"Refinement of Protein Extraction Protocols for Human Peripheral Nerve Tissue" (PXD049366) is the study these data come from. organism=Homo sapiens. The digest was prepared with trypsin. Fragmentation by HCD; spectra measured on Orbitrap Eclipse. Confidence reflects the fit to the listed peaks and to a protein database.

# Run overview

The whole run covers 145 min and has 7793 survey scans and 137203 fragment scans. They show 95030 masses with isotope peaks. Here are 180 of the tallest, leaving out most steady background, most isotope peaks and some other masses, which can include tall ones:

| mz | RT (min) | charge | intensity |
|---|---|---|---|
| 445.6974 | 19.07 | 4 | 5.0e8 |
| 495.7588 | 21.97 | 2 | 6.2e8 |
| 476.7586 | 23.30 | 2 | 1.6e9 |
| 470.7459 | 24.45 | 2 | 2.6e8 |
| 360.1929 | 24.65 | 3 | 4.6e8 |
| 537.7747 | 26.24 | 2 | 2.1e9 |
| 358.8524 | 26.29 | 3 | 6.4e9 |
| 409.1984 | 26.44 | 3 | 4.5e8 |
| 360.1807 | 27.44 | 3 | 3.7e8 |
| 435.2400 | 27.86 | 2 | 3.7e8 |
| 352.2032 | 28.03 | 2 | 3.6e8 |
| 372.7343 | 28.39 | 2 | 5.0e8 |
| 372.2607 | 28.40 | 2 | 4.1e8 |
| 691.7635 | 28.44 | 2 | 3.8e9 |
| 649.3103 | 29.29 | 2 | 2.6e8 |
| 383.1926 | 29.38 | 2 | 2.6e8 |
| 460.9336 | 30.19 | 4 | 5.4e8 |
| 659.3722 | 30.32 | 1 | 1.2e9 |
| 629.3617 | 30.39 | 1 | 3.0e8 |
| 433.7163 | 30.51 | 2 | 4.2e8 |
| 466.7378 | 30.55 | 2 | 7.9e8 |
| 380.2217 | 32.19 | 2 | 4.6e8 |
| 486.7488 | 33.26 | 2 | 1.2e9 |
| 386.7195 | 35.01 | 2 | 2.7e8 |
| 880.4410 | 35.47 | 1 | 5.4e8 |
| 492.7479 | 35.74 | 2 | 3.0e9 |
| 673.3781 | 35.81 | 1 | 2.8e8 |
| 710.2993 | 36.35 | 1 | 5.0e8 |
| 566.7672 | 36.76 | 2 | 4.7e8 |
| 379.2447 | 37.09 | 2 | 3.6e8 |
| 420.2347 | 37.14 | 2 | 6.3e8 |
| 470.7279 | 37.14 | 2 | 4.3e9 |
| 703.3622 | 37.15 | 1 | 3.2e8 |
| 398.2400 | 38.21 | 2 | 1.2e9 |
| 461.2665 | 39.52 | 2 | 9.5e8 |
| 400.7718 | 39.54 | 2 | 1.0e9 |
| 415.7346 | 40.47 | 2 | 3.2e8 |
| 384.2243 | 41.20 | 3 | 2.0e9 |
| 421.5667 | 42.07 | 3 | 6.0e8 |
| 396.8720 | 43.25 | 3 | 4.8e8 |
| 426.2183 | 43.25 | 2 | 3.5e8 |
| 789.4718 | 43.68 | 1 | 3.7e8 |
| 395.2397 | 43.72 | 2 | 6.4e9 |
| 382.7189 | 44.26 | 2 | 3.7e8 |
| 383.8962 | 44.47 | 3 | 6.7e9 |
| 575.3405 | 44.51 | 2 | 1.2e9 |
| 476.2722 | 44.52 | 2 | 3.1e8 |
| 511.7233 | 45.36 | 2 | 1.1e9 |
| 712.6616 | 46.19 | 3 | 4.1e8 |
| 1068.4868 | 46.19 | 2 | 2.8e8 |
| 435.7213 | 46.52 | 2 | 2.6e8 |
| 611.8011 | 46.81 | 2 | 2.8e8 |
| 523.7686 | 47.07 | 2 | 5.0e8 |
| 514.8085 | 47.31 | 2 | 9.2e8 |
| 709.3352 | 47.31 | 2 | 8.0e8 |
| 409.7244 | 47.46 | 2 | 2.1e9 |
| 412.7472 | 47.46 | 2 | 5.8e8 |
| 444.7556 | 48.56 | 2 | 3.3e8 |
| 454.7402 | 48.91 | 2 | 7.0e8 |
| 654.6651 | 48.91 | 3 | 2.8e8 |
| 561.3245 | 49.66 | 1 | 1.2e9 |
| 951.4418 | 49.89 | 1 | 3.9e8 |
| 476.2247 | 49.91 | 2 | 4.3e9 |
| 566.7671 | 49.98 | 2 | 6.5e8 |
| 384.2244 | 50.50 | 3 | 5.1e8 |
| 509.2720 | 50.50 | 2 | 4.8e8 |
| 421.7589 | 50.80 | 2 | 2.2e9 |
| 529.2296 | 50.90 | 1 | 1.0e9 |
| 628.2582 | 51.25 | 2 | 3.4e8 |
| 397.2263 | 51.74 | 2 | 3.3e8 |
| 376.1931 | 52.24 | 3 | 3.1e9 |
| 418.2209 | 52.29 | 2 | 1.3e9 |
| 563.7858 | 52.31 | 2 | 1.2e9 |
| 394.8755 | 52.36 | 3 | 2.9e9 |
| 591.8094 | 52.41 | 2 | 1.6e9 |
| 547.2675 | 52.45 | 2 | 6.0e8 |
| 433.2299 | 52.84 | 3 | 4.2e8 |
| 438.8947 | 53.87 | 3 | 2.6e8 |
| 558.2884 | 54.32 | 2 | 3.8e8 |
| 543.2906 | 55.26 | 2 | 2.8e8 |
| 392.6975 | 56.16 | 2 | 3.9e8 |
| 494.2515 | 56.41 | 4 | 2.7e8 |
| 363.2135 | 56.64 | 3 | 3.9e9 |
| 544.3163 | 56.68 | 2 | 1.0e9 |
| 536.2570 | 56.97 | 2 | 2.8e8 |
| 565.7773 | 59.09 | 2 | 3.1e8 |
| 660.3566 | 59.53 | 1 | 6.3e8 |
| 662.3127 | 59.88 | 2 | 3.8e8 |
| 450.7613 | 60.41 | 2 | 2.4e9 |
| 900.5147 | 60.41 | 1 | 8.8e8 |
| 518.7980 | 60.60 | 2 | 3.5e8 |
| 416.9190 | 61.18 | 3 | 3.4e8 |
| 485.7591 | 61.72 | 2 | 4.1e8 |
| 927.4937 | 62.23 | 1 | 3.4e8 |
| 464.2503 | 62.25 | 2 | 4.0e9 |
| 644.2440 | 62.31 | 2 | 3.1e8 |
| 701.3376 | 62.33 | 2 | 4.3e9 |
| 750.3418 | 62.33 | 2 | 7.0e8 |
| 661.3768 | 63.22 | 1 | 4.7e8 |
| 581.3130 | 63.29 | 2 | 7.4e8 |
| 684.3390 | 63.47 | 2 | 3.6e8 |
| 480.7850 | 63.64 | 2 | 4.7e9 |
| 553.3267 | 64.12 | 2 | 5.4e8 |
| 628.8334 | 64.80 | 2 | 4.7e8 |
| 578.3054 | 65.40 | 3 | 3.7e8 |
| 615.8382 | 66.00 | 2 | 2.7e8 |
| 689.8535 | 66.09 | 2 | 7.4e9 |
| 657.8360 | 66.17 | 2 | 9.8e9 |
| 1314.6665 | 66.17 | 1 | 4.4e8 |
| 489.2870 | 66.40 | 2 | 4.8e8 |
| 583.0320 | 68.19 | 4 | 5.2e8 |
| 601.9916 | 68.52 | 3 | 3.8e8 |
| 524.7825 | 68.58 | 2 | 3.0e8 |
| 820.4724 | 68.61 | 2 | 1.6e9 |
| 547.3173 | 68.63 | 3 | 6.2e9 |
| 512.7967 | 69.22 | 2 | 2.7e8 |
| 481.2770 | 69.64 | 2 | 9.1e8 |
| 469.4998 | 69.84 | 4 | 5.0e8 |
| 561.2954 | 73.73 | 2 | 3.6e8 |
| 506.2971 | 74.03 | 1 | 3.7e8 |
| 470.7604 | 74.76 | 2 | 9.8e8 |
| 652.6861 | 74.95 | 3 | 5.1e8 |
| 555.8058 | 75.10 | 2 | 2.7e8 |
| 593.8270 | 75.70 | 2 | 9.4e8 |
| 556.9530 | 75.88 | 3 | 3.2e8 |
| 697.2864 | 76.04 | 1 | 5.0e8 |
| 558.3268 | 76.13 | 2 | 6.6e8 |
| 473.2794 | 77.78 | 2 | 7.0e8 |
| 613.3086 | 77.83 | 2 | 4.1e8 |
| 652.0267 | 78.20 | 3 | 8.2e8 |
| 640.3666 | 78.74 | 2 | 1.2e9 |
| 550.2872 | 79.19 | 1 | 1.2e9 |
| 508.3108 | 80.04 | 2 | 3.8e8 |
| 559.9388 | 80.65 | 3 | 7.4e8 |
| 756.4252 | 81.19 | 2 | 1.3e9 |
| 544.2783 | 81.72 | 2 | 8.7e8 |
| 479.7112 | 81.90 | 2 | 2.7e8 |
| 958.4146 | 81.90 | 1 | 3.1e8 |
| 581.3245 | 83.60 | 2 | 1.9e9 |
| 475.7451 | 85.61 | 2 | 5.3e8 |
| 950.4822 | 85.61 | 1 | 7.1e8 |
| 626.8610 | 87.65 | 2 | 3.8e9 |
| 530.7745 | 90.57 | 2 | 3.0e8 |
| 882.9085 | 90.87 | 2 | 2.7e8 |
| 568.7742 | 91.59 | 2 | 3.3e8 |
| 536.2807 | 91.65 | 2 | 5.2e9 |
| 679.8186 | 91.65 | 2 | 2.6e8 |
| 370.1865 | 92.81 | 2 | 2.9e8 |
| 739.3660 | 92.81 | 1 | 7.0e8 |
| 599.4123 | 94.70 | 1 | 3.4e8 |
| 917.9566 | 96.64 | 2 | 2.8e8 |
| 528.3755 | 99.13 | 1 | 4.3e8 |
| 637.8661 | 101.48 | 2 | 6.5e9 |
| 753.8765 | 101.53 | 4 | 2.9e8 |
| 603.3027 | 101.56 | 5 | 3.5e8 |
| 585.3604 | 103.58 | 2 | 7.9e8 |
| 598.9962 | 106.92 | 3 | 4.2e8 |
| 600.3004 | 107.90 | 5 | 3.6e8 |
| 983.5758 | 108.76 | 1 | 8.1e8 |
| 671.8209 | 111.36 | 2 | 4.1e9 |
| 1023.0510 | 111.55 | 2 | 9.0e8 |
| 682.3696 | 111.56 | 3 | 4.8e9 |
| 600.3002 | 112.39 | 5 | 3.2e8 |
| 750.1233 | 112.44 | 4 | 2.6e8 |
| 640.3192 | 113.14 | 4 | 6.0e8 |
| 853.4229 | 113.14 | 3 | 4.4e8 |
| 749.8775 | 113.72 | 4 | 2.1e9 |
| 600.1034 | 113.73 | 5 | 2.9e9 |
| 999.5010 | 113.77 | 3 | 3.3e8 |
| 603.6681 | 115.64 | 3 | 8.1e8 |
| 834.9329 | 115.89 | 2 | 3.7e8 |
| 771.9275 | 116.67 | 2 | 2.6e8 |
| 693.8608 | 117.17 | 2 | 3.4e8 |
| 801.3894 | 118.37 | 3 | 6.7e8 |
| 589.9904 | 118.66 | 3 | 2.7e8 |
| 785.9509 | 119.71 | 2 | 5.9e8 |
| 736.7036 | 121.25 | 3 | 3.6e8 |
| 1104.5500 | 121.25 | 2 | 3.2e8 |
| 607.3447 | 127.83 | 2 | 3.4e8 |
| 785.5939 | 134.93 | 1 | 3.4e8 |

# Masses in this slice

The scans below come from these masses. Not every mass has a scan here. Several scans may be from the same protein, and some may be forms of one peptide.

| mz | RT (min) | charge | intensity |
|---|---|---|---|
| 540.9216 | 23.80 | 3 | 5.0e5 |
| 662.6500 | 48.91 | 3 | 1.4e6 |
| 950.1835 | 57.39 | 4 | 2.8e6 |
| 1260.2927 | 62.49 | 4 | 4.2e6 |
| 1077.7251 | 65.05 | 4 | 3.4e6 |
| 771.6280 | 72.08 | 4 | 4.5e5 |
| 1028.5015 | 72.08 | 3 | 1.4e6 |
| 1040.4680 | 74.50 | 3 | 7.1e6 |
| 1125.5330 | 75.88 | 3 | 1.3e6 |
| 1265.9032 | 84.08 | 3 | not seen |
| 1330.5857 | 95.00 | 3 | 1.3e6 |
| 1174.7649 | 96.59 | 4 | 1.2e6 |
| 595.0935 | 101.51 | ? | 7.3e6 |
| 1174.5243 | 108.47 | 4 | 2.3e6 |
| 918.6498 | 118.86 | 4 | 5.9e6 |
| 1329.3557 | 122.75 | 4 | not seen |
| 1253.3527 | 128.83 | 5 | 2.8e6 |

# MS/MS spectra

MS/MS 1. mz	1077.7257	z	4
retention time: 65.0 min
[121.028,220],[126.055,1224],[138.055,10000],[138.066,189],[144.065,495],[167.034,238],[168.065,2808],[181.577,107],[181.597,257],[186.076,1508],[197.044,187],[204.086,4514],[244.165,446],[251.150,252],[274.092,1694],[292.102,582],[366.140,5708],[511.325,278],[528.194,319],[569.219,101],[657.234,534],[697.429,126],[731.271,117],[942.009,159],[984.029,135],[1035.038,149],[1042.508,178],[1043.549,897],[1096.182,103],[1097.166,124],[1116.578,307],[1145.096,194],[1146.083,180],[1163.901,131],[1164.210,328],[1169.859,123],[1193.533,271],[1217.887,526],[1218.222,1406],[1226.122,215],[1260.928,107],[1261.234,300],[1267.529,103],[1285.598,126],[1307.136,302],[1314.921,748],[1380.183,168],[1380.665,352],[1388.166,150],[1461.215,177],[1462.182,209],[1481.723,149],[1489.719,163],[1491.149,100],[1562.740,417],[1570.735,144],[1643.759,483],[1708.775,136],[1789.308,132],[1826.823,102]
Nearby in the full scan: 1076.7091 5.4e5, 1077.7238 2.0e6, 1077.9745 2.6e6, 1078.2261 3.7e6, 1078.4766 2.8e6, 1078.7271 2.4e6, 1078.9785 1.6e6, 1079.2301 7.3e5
Putative IDs:
  LHINHNN[+2424.8671]LTESVGPLPK, probable, 90%
Assigned peaks: 138.06 HexNAc fragment oxonium | 144.07 HexNAc fragment oxonium | 168.07 HexNAc-2H2O oxonium | 186.08 HexNAc-H2O oxonium | 204.09 HexNAc oxonium | 244.17 y2 | 251.15 b2 | 274.09 NeuAc-H2O oxonium | 292.10 NeuAc oxonium | 366.14 HexHexNAc oxonium | 511.33 y5 | 528.19 Hex2HexNAc oxonium | 657.23 HexHexNAcNeuAc oxonium | 697.43 y7 | 942.01 Y0(2+) | 1043.55 Y1(2+) | 1116.58 Y1+Fuc(2+) | 1145.10 Y2(2+) | 1226.12 Y3(2+) | 1307.14 Y4(2+) | 1388.17 Y5(2+)

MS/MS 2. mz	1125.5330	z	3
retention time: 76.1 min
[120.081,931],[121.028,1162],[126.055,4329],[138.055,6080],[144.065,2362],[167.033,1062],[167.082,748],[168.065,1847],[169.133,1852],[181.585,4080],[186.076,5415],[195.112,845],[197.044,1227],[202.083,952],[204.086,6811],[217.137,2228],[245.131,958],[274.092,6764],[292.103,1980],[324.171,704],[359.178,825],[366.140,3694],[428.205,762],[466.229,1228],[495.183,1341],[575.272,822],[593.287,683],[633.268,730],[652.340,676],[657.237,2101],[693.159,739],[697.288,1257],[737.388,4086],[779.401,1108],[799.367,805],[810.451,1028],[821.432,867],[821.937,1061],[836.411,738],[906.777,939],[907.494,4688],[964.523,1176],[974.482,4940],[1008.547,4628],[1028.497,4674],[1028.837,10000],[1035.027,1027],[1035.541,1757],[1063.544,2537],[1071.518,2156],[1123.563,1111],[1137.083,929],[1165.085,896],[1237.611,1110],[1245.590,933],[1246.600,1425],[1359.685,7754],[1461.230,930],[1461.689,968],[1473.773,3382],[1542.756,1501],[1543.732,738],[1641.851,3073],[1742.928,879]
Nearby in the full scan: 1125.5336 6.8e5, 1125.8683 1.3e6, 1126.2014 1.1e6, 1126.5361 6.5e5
Putative IDs:
  IMNSFGPSAATPAPPGVDTPPPSRPEK, carrying O-linked sugar of composition HexNAc1Hex1NeuAc1 (+656.228 Da) at an undetermined site, probable, 90%
Assigned peaks: 120.08 imm(F) | 138.06 HexNAc fragment oxonium | 144.07 HexNAc fragment oxonium | 168.07 HexNAc-2H2O oxonium | 186.08 HexNAc-H2O oxonium | 195.11 int. PP | 202.08 int. NS | 204.09 HexNAc oxonium | 217.14 a2 | 245.13 b2 | 274.09 NeuAc-H2O oxonium | 292.10 NeuAc oxonium | 359.18 b3 | 366.14 HexHexNAc oxonium | 466.23 int. PPGVD | 575.27 b5-H2O | 633.27 b6-NH3 | 657.24 HexHexNAcNeuAc oxonium | 737.39 y14(2+) | 810.45 y7 | 821.43 y16(2+) | 821.94 y16(2+) M+1 | 906.78 Y0(3+) | 907.49 y8 | 974.48 Y1(3+) | 1008.55 y9 | 1035.03 y21(2+) | 1063.54 y22(2+) | 1123.56 y10 | 1137.08 y23(2+) | 1165.09 b24-NH3(2+) | 1237.61 y25(2+) | 1245.59 b13 | 1246.60 b13 M+1 | 1359.69 y13-NH3 | 1461.23 Y1(2+) | 1473.77 y14 | 1641.85 y16 | 1742.93 y17

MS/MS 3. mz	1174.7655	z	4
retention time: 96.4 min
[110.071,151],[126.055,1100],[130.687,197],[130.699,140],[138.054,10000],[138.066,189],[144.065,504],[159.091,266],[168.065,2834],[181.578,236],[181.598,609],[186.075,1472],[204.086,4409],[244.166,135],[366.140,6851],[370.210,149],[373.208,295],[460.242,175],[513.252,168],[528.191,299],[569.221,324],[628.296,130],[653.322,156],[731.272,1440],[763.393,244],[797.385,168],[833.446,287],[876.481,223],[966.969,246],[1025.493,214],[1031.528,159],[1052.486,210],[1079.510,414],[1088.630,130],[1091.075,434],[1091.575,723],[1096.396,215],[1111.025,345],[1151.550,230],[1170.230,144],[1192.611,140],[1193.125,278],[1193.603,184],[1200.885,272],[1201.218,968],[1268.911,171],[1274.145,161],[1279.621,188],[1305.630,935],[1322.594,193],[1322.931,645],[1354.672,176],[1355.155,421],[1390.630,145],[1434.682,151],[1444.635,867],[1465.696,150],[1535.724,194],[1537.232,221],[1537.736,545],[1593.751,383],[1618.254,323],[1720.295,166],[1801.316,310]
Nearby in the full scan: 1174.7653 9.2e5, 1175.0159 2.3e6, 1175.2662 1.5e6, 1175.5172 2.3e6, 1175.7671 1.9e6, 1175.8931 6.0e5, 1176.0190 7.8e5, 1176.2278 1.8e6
Putative IDs:
  NSFN[+2717.9782]ISNLLVLHLSHNR, probable, 90%
Assigned peaks: 110.07 imm(H) | 138.05 HexNAc fragment oxonium | 144.07 HexNAc fragment oxonium | 168.07 HexNAc-2H2O oxonium | 186.08 HexNAc-H2O oxonium | 204.09 HexNAc oxonium | 366.14 HexHexNAc oxonium | 513.25 y4 | 528.19 Hex2HexNAc oxonium | 763.39 y6 | 876.48 y7 | 1088.63 y9 | 1091.08 Y1(2+) | 1091.58 Y1(2+) M+1 | 1192.61 Y2(2+) | 1354.67 Y4(2+)

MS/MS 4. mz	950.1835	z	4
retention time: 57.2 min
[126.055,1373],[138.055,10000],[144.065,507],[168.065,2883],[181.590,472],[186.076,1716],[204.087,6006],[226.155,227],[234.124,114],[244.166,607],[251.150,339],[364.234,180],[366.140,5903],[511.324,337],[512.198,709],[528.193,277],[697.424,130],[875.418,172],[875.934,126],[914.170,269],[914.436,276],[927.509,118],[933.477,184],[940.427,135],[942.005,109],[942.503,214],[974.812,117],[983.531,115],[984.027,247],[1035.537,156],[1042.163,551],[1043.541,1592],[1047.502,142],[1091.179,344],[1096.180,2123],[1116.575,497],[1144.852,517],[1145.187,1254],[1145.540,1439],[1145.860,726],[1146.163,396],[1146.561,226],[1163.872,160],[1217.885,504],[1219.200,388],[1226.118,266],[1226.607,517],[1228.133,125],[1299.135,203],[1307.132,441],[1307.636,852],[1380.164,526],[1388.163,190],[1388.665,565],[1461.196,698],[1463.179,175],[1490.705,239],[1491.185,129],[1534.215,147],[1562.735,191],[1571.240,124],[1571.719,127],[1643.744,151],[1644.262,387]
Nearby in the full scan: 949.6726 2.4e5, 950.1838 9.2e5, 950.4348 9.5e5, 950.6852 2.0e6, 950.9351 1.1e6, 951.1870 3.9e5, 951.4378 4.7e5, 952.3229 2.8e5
Putative IDs:
  LHINHNNLTESVGPLPK plus an N-glycan near 1915 Da; its composition is open, probable, 90%
Assigned peaks: 138.06 HexNAc fragment oxonium | 144.07 HexNAc fragment oxonium | 168.07 HexNAc-2H2O oxonium | 186.08 HexNAc-H2O oxonium | 204.09 HexNAc oxonium | 226.16 y2-H2O | 244.17 y2 | 251.15 b2 | 364.23 b3 | 366.14 HexHexNAc oxonium | 511.32 y5 | 512.20 HexHexNAcFuc oxonium | 528.19 Hex2HexNAc oxonium | 697.42 y7 | 927.51 y9 | 942.01 Y0(2+) | 942.50 Y0(2+) M+1 | 1043.54 Y1(2+) | 1116.58 Y1+Fuc(2+) | 1226.12 Y3(2+) | 1307.13 Y4(2+) | 1307.64 Y4(2+) M+1 | 1388.16 Y5(2+) | 1388.67 Y5(2+) M+1

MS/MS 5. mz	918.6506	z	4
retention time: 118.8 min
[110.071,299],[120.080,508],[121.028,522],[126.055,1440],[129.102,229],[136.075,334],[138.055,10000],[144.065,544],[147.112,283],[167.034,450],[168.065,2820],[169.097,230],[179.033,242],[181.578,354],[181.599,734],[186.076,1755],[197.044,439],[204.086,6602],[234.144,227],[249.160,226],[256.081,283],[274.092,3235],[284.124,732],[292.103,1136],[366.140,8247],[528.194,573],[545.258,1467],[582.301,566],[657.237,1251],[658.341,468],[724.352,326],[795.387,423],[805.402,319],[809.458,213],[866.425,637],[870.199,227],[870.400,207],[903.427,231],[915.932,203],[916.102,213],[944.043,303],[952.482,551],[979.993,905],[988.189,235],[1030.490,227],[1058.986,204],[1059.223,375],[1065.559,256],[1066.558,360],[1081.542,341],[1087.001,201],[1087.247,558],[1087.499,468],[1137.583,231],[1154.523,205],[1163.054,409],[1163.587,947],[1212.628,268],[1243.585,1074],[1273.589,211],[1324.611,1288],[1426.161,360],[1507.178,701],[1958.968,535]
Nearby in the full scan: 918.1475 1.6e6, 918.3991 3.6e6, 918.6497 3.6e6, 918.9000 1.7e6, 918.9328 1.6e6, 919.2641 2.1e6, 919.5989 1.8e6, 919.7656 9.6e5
Putative IDs:
  YLGN[+1913.6770]ATAIFFLPDEGK picked at isotope +2, probable, 90%
Assigned peaks: 120.08 imm(F) | 129.10 y1-H2O | 136.08 imm(Y) | 138.06 HexNAc fragment oxonium | 144.07 HexNAc fragment oxonium | 147.11 y1 | 168.07 HexNAc-2H2O oxonium | 186.08 HexNAc-H2O oxonium | 204.09 HexNAc oxonium | 249.16 a2 | 274.09 NeuAc-H2O oxonium | 292.10 NeuAc oxonium | 366.14 HexHexNAc oxonium | 528.19 Hex2HexNAc oxonium | 545.26 y5 | 657.24 HexHexNAcNeuAc oxonium | 658.34 y6 | 805.40 y7 | 952.48 y8 | 979.99 Y1(2+) | 1065.56 y9 | 1066.56 y9 M+1 | 1081.54 b10-NH3 | 1243.59 Y4(2+) | 1324.61 Y5(2+) | 1958.97 Y1

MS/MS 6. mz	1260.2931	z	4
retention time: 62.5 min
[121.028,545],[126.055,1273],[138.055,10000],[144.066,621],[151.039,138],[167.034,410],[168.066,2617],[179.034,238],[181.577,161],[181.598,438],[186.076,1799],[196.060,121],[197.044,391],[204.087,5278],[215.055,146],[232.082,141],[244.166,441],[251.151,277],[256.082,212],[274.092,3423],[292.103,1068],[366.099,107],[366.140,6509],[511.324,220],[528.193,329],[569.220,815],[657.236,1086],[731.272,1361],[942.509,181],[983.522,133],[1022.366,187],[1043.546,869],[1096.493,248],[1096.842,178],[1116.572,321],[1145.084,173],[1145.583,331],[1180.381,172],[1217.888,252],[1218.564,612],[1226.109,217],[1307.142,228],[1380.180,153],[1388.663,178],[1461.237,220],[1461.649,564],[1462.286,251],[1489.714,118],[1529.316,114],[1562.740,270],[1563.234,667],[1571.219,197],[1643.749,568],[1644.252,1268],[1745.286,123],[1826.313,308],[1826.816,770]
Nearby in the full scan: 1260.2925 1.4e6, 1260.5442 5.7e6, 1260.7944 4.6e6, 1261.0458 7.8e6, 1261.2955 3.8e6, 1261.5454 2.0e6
Putative IDs: no peptide assigned

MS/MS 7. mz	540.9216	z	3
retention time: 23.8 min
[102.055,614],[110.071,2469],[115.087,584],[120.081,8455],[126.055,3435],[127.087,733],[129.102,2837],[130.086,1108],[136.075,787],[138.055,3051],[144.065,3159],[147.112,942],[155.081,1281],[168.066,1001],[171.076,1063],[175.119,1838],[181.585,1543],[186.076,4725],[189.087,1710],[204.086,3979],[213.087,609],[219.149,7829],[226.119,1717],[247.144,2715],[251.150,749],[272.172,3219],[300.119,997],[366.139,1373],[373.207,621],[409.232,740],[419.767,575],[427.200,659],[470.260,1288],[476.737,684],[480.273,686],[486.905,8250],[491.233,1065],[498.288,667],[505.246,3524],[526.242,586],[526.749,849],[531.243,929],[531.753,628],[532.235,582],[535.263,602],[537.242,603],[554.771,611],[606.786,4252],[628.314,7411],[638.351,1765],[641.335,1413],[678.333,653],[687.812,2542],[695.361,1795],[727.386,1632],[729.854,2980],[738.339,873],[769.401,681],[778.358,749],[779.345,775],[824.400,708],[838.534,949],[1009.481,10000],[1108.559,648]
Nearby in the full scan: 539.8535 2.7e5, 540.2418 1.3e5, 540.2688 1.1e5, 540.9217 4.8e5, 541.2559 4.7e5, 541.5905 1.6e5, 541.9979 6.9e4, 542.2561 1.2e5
Putative IDs:
  FVGGAENT[+365.1322]AHPR, probable, 90%
Assigned peaks: 102.06 imm(E) | 110.07 imm(H) | 120.08 imm(F) | 138.06 HexNAc fragment oxonium | 144.07 HexNAc fragment oxonium | 168.07 HexNAc-2H2O oxonium | 175.12 y1 | 186.08 HexNAc-H2O oxonium | 204.09 HexNAc oxonium | 219.15 a2 | 247.14 b2 | 272.17 y2 | 366.14 HexHexNAc oxonium | 409.23 y3 | 476.74 y9(2+) | 480.27 y4 | 486.91 Y1(3+) | 505.25 y10(2+) | 554.77 y11(2+) | 628.31 Y0(2+) | 678.33 y6-NH3 | 695.36 y6 | 729.85 Y1(2+) | 824.40 y7 | 1009.48 y10 | 1108.56 y11

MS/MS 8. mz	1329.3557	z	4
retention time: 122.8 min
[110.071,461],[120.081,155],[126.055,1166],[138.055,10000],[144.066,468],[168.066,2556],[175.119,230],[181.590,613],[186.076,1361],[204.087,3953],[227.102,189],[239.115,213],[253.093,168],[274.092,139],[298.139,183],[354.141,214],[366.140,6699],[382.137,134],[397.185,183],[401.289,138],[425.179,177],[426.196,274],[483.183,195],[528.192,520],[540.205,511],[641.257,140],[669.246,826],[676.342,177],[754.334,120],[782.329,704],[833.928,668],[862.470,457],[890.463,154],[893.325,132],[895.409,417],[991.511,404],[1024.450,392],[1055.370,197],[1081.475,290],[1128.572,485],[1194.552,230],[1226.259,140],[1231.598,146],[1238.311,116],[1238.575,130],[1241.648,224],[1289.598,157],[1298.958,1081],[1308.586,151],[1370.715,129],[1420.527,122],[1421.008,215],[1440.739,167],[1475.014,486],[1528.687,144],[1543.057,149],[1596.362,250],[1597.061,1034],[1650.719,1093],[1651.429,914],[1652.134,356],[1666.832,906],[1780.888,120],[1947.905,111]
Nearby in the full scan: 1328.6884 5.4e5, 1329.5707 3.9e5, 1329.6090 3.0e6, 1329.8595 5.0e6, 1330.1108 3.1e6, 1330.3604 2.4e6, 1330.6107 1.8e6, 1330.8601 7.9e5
Putative IDs: unassigned

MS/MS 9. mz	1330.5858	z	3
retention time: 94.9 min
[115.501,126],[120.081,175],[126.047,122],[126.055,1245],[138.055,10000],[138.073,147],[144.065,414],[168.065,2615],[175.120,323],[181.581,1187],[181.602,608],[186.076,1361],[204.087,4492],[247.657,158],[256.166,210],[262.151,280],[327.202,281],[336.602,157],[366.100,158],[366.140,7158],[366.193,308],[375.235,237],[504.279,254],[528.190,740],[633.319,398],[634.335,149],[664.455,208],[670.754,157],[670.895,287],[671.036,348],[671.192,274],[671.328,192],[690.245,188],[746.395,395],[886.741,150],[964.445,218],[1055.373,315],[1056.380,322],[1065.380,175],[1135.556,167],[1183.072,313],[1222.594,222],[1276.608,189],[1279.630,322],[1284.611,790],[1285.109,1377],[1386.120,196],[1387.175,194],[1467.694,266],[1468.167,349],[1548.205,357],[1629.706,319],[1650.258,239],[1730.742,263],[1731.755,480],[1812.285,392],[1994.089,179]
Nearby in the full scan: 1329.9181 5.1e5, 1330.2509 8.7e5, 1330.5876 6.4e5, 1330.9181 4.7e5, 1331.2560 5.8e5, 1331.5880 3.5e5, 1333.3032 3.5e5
Putative IDs:
  AALAAFNAQNN[+1622.5816]GSNFQLEEISR picked at isotope +2, probable, 90%
Assigned peaks: 120.08 imm(F) | 138.06 HexNAc fragment oxonium | 144.07 HexNAc fragment oxonium | 168.07 HexNAc-2H2O oxonium | 175.12 y1 | 186.08 HexNAc-H2O oxonium | 204.09 HexNAc oxonium | 256.17 b3 | 262.15 y2 | 327.20 b4 | 366.14 HexHexNAc oxonium | 375.24 y3 | 504.28 y4 | 528.19 Hex2HexNAc oxonium | 633.32 y5 | 746.40 y6 | 1183.07 Y0(2+) | 1222.59 y10 | 1279.63 y11 | 1284.61 Y1(2+) | 1285.11 Y1(2+) M+1 | 1548.21 Y4(2+)

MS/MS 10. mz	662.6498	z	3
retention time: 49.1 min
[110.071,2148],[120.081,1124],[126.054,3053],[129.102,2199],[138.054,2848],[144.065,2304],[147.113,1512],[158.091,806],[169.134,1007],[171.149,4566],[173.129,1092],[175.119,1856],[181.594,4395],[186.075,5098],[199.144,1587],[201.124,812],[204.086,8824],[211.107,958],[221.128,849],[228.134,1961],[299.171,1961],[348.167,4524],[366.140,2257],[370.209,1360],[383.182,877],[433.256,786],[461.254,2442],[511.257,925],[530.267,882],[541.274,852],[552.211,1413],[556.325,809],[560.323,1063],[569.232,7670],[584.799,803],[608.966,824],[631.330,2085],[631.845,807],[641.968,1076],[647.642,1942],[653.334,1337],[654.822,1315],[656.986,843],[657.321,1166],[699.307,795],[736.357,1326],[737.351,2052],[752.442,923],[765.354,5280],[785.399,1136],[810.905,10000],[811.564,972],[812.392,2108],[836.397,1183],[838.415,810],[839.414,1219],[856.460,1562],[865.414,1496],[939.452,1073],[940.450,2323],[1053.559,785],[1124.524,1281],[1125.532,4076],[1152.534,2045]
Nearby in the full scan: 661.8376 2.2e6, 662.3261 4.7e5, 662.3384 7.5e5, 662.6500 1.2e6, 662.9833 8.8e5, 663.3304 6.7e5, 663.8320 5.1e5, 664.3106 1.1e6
Putative IDs:
  VQAAVGTSAAPVPSDNH with O-linked sugar of composition HexNAc1Hex1 (+365.132 Da) (unlocalised), probable, 90%
Assigned peaks: 110.07 imm(H) | 138.05 HexNAc fragment oxonium | 144.07 HexNAc fragment oxonium | 186.08 HexNAc-H2O oxonium | 204.09 HexNAc oxonium | 211.11 b2-NH3 | 228.13 b2 | 299.17 b3 | 366.14 HexHexNAc oxonium | 370.21 b4 | 383.18 y7(2+) | 552.21 y5-NH3 | 569.23 y5 | 765.35 y7 | 810.91 Y0(2+) | 836.40 y8 | 856.46 b10 | 1152.53 y12

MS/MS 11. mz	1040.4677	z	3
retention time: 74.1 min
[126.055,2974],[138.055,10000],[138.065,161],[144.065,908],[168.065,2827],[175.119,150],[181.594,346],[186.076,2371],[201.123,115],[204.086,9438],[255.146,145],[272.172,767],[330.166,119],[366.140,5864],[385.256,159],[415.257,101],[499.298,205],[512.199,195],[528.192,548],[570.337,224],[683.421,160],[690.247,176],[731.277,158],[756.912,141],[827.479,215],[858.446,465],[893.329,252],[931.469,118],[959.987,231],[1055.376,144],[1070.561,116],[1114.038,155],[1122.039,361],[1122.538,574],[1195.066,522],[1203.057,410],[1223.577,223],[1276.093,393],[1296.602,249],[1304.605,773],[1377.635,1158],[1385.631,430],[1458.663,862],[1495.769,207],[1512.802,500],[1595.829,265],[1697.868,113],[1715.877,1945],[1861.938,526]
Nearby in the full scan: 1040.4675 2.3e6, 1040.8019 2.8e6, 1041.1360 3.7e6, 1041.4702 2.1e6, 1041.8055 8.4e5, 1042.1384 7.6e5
Putative IDs:
  ITDIEN[+1606.5867]GSLANIPR, probable, 90%
Assigned peaks: 138.06 HexNAc fragment oxonium | 144.07 HexNAc fragment oxonium | 168.07 HexNAc-2H2O oxonium | 175.12 y1 | 186.08 HexNAc-H2O oxonium | 201.12 int. SL | 204.09 HexNAc oxonium | 255.15 y2-NH3 | 272.17 y2 | 330.17 b3 | 366.14 HexHexNAc oxonium | 385.26 y3 | 499.30 y4 | 512.20 HexHexNAcFuc oxonium | 528.19 Hex2HexNAc oxonium | 570.34 y5 | 683.42 y6 | 756.91 Y0(2+) | 827.48 y8 | 858.45 Y1(2+) | 931.47 Y1+Fuc(2+) | 959.99 Y2(2+) | 1070.56 y10 | 1122.04 Y4(2+) | 1122.54 Y4(2+) M+1 | 1203.06 Y5(2+) | 1512.80 Y0 | 1715.88 Y1 | 1861.94 Y1+Fuc

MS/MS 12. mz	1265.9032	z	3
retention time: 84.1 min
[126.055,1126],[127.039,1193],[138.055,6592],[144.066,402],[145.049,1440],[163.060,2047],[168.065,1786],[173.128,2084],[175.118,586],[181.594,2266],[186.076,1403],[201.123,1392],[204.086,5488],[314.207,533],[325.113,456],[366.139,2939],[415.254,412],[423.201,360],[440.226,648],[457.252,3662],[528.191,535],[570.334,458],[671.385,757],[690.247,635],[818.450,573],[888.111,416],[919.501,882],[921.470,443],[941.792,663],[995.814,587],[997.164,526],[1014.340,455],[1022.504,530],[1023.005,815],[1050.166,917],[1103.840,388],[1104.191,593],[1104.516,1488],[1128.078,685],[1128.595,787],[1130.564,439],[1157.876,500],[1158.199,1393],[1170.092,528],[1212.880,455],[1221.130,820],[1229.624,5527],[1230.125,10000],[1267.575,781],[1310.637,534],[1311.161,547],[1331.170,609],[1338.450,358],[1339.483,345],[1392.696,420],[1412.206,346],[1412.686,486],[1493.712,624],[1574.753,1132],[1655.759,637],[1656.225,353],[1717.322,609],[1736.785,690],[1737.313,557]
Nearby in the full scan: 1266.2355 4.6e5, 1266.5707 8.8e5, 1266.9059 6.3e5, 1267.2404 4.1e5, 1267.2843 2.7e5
Putative IDs:
  TVLTPATNHM[+15.9949]GN[+1524.5336]VTFTIPANR, probable, 90%
Assigned peaks: 138.06 HexNAc fragment oxonium | 144.07 HexNAc fragment oxonium | 168.07 HexNAc-2H2O oxonium | 173.13 a2 | 175.12 y1 | 186.08 HexNAc-H2O oxonium | 201.12 b2 | 204.09 HexNAc oxonium | 314.21 b3 | 366.14 HexHexNAc oxonium | 415.25 b4 | 440.23 y4-NH3 | 457.25 y4 | 528.19 Hex2HexNAc oxonium | 570.33 y5 | 671.39 y6 | 818.45 y7 | 919.50 y8 | 941.79 Y2+Fuc(3+) | 1310.64 Y1+Fuc(2+)

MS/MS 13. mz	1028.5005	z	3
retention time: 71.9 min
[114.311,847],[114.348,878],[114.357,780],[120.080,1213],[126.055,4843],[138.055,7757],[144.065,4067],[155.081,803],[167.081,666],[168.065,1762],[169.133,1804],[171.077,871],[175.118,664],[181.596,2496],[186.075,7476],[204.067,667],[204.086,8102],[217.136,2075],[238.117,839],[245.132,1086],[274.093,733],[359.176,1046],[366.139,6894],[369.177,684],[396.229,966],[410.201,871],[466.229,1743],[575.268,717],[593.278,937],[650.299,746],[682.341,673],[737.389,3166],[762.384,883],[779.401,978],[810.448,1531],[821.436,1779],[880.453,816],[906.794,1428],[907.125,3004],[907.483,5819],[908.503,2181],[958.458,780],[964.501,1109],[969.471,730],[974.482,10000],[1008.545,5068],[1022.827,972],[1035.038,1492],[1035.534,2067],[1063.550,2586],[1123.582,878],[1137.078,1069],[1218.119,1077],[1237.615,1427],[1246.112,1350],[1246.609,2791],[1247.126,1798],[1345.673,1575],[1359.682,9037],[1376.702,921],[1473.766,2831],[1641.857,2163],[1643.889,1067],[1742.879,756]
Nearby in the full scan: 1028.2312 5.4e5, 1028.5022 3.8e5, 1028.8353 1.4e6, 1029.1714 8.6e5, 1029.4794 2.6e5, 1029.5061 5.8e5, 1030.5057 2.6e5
Putative IDs:
  IMNSFGPSAATPAPPGVDTPPPSRPEK, carrying O-linked sugar of composition HexNAc1Hex1 (+365.132 Da) at an undetermined site, probable, 90%
Assigned peaks: 120.08 imm(F) | 138.06 HexNAc fragment oxonium | 144.07 HexNAc fragment oxonium | 155.08 int. GP | 168.07 HexNAc-2H2O oxonium | 186.08 HexNAc-H2O oxonium | 204.09 HexNAc oxonium | 217.14 a2 | 245.13 b2 | 359.18 b3 | 366.14 HexHexNAc oxonium | 369.18 int. PGVD | 466.23 int. PPGVD | 575.27 b5-H2O | 593.28 b5 | 650.30 b6 | 737.39 y14(2+) | 810.45 y7 | 821.44 y16(2+) | 906.79 Y0(3+) | 907.13 Y0(3+) M+1 | 907.48 y8 | 958.46 b10-H2O | 974.48 Y1(3+) | 1008.55 y9 | 1035.04 y21(2+) | 1035.53 y21(2+) M+1 | 1063.55 y22(2+) | 1123.58 y10 | 1137.08 y23(2+) | 1237.62 y25(2+) | 1359.68 y13-NH3 | 1376.70 y13 | 1473.77 y14 | 1641.86 y16 | 1742.88 y17

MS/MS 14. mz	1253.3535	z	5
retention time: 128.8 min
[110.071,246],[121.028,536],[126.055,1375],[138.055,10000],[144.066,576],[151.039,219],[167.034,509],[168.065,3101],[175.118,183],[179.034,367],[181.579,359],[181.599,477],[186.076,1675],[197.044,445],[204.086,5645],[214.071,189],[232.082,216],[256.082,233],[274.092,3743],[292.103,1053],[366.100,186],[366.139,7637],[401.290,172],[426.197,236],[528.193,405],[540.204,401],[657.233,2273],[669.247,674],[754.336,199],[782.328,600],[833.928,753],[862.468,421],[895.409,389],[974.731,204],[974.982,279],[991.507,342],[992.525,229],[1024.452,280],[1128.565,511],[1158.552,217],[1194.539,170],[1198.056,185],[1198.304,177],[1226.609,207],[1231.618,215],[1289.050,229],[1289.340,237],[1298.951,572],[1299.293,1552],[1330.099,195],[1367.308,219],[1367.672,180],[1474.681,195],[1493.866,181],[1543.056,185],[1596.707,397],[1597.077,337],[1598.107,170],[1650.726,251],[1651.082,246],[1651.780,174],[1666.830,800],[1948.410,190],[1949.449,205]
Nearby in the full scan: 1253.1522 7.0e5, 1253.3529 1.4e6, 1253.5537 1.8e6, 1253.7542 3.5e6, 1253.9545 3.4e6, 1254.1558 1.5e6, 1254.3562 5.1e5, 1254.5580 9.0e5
Putative IDs:
  ADTHDEILEGLNFN[+2569.9046]LTEIPEAQIHEGFQELLR picked at isotope +1, probable, 90%
Assigned peaks: 110.07 imm(H) | 138.06 HexNAc fragment oxonium | 144.07 HexNAc fragment oxonium | 168.07 HexNAc-2H2O oxonium | 175.12 y1 | 186.08 HexNAc-H2O oxonium | 204.09 HexNAc oxonium | 274.09 NeuAc-H2O oxonium | 292.10 NeuAc oxonium | 366.14 HexHexNAc oxonium | 401.29 y3 | 426.20 int. PEAQ | 528.19 Hex2HexNAc oxonium | 540.20 b5 | 657.23 HexHexNAcNeuAc oxonium | 669.25 b6 | 754.34 a7 | 782.33 b7 | 833.93 y14(2+) | 862.47 y7 | 895.41 b8 | 991.51 y8 | 1024.45 b9 | 1128.57 y9 | 1298.95 Y1(3+) | 1299.29 Y1(3+) M+1 | 1474.68 Y4(3+) | 1666.83 y14

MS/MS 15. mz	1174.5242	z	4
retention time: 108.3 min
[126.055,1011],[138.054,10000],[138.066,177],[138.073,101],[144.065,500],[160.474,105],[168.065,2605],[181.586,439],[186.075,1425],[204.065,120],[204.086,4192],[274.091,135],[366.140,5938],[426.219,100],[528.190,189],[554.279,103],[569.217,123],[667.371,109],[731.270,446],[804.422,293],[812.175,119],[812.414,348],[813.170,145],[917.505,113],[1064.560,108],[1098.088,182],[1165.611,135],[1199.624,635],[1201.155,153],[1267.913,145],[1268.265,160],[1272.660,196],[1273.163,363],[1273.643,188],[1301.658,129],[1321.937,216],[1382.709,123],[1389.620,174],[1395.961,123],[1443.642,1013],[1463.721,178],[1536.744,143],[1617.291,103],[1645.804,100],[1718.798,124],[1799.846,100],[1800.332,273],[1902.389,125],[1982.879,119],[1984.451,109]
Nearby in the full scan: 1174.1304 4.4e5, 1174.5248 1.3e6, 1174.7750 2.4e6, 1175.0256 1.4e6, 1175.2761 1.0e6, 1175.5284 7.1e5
Putative IDs:
  LGSFEGLVN[+2498.9039]LTFIHLQHNR picked at isotope +1, probable, 90%
Assigned peaks: 138.05 HexNAc fragment oxonium | 144.07 HexNAc fragment oxonium | 168.07 HexNAc-2H2O oxonium | 186.08 HexNAc-H2O oxonium | 204.09 HexNAc oxonium | 366.14 HexHexNAc oxonium | 426.22 y3 | 528.19 Hex2HexNAc oxonium | 554.28 y4 | 667.37 y5 | 804.42 y6 | 917.51 y7 | 1064.56 y8 | 1098.09 Y0(2+) | 1165.61 y9 | 1199.62 Y1(2+) | 1272.66 Y1+Fuc(2+) | 1273.16 Y1+Fuc(2+) M+1

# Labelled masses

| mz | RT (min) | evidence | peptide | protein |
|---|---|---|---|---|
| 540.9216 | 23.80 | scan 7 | FVGGAENT[+365.1322]AHPR | IGFBP5 |
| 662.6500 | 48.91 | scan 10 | VQAAVGTSAAPVPSDNH, carrying O-linked sugar of composition HexNAc1Hex1 (+365.132 Da) at an undetermined site | APOE |
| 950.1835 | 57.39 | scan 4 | LHINHNNLTESVGPLPK plus an N-glycan near 1915 Da; its composition is open | LUM |
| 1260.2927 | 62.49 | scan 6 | unassigned | - |
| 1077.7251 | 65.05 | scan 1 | LHINHNN[+2424.8671]LTESVGPLPK | LUM |
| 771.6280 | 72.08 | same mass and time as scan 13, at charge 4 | IMNSFGPSAATPAPPGVDTPPPSRPEK, carrying O-linked sugar of composition HexNAc1Hex1 (+365.132 Da) at an undetermined site | COL6A3 |
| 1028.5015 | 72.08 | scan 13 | IMNSFGPSAATPAPPGVDTPPPSRPEK + O-linked sugar of composition HexNAc1Hex1 (+365.132 Da) (site open) | COL6A3 |
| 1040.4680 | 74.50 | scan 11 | ITDIEN[+1606.5867]GSLANIPR | ASPN |
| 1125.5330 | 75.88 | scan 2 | IMNSFGPSAATPAPPGVDTPPPSRPEK, carrying O-linked sugar of composition HexNAc1Hex1NeuAc1 (+656.228 Da) at an undetermined site | COL6A3 |
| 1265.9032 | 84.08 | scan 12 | TVLTPATNHM[+15.9949]GN[+1524.5336]VTFTIPANR | C3 |
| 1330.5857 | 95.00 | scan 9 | AALAAFNAQNN[+1622.5816]GSNFQLEEISR picked at isotope +2 | AHSG |
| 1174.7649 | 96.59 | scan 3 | NSFN[+2717.9782]ISNLLVLHLSHNR | PRELP |
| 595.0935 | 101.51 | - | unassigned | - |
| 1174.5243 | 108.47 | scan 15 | LGSFEGLVN[+2498.9039]LTFIHLQHNR picked at isotope +1 | LUM |
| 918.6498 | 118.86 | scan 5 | YLGN[+1913.6770]ATAIFFLPDEGK picked at isotope +2 | SERPINA1 |
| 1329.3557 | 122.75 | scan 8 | unassigned | - |
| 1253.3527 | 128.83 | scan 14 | ADTHDEILEGLNFN[+2569.9046]LTEIPEAQIHEGFQELLR picked at isotope +1 | SERPINA1 |

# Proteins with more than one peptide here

- Scans 1, 4 and 15: 2 peptides of Lumican (LUM, P51884). These scans cover residues 121-137 and 152-170 of its 338 residues.
- Scans 5 and 14: 2 peptides of Alpha-1-antitrypsin (SERPINA1, P01009). These scans cover residues 94-125 and 268-283 of its 418 residues.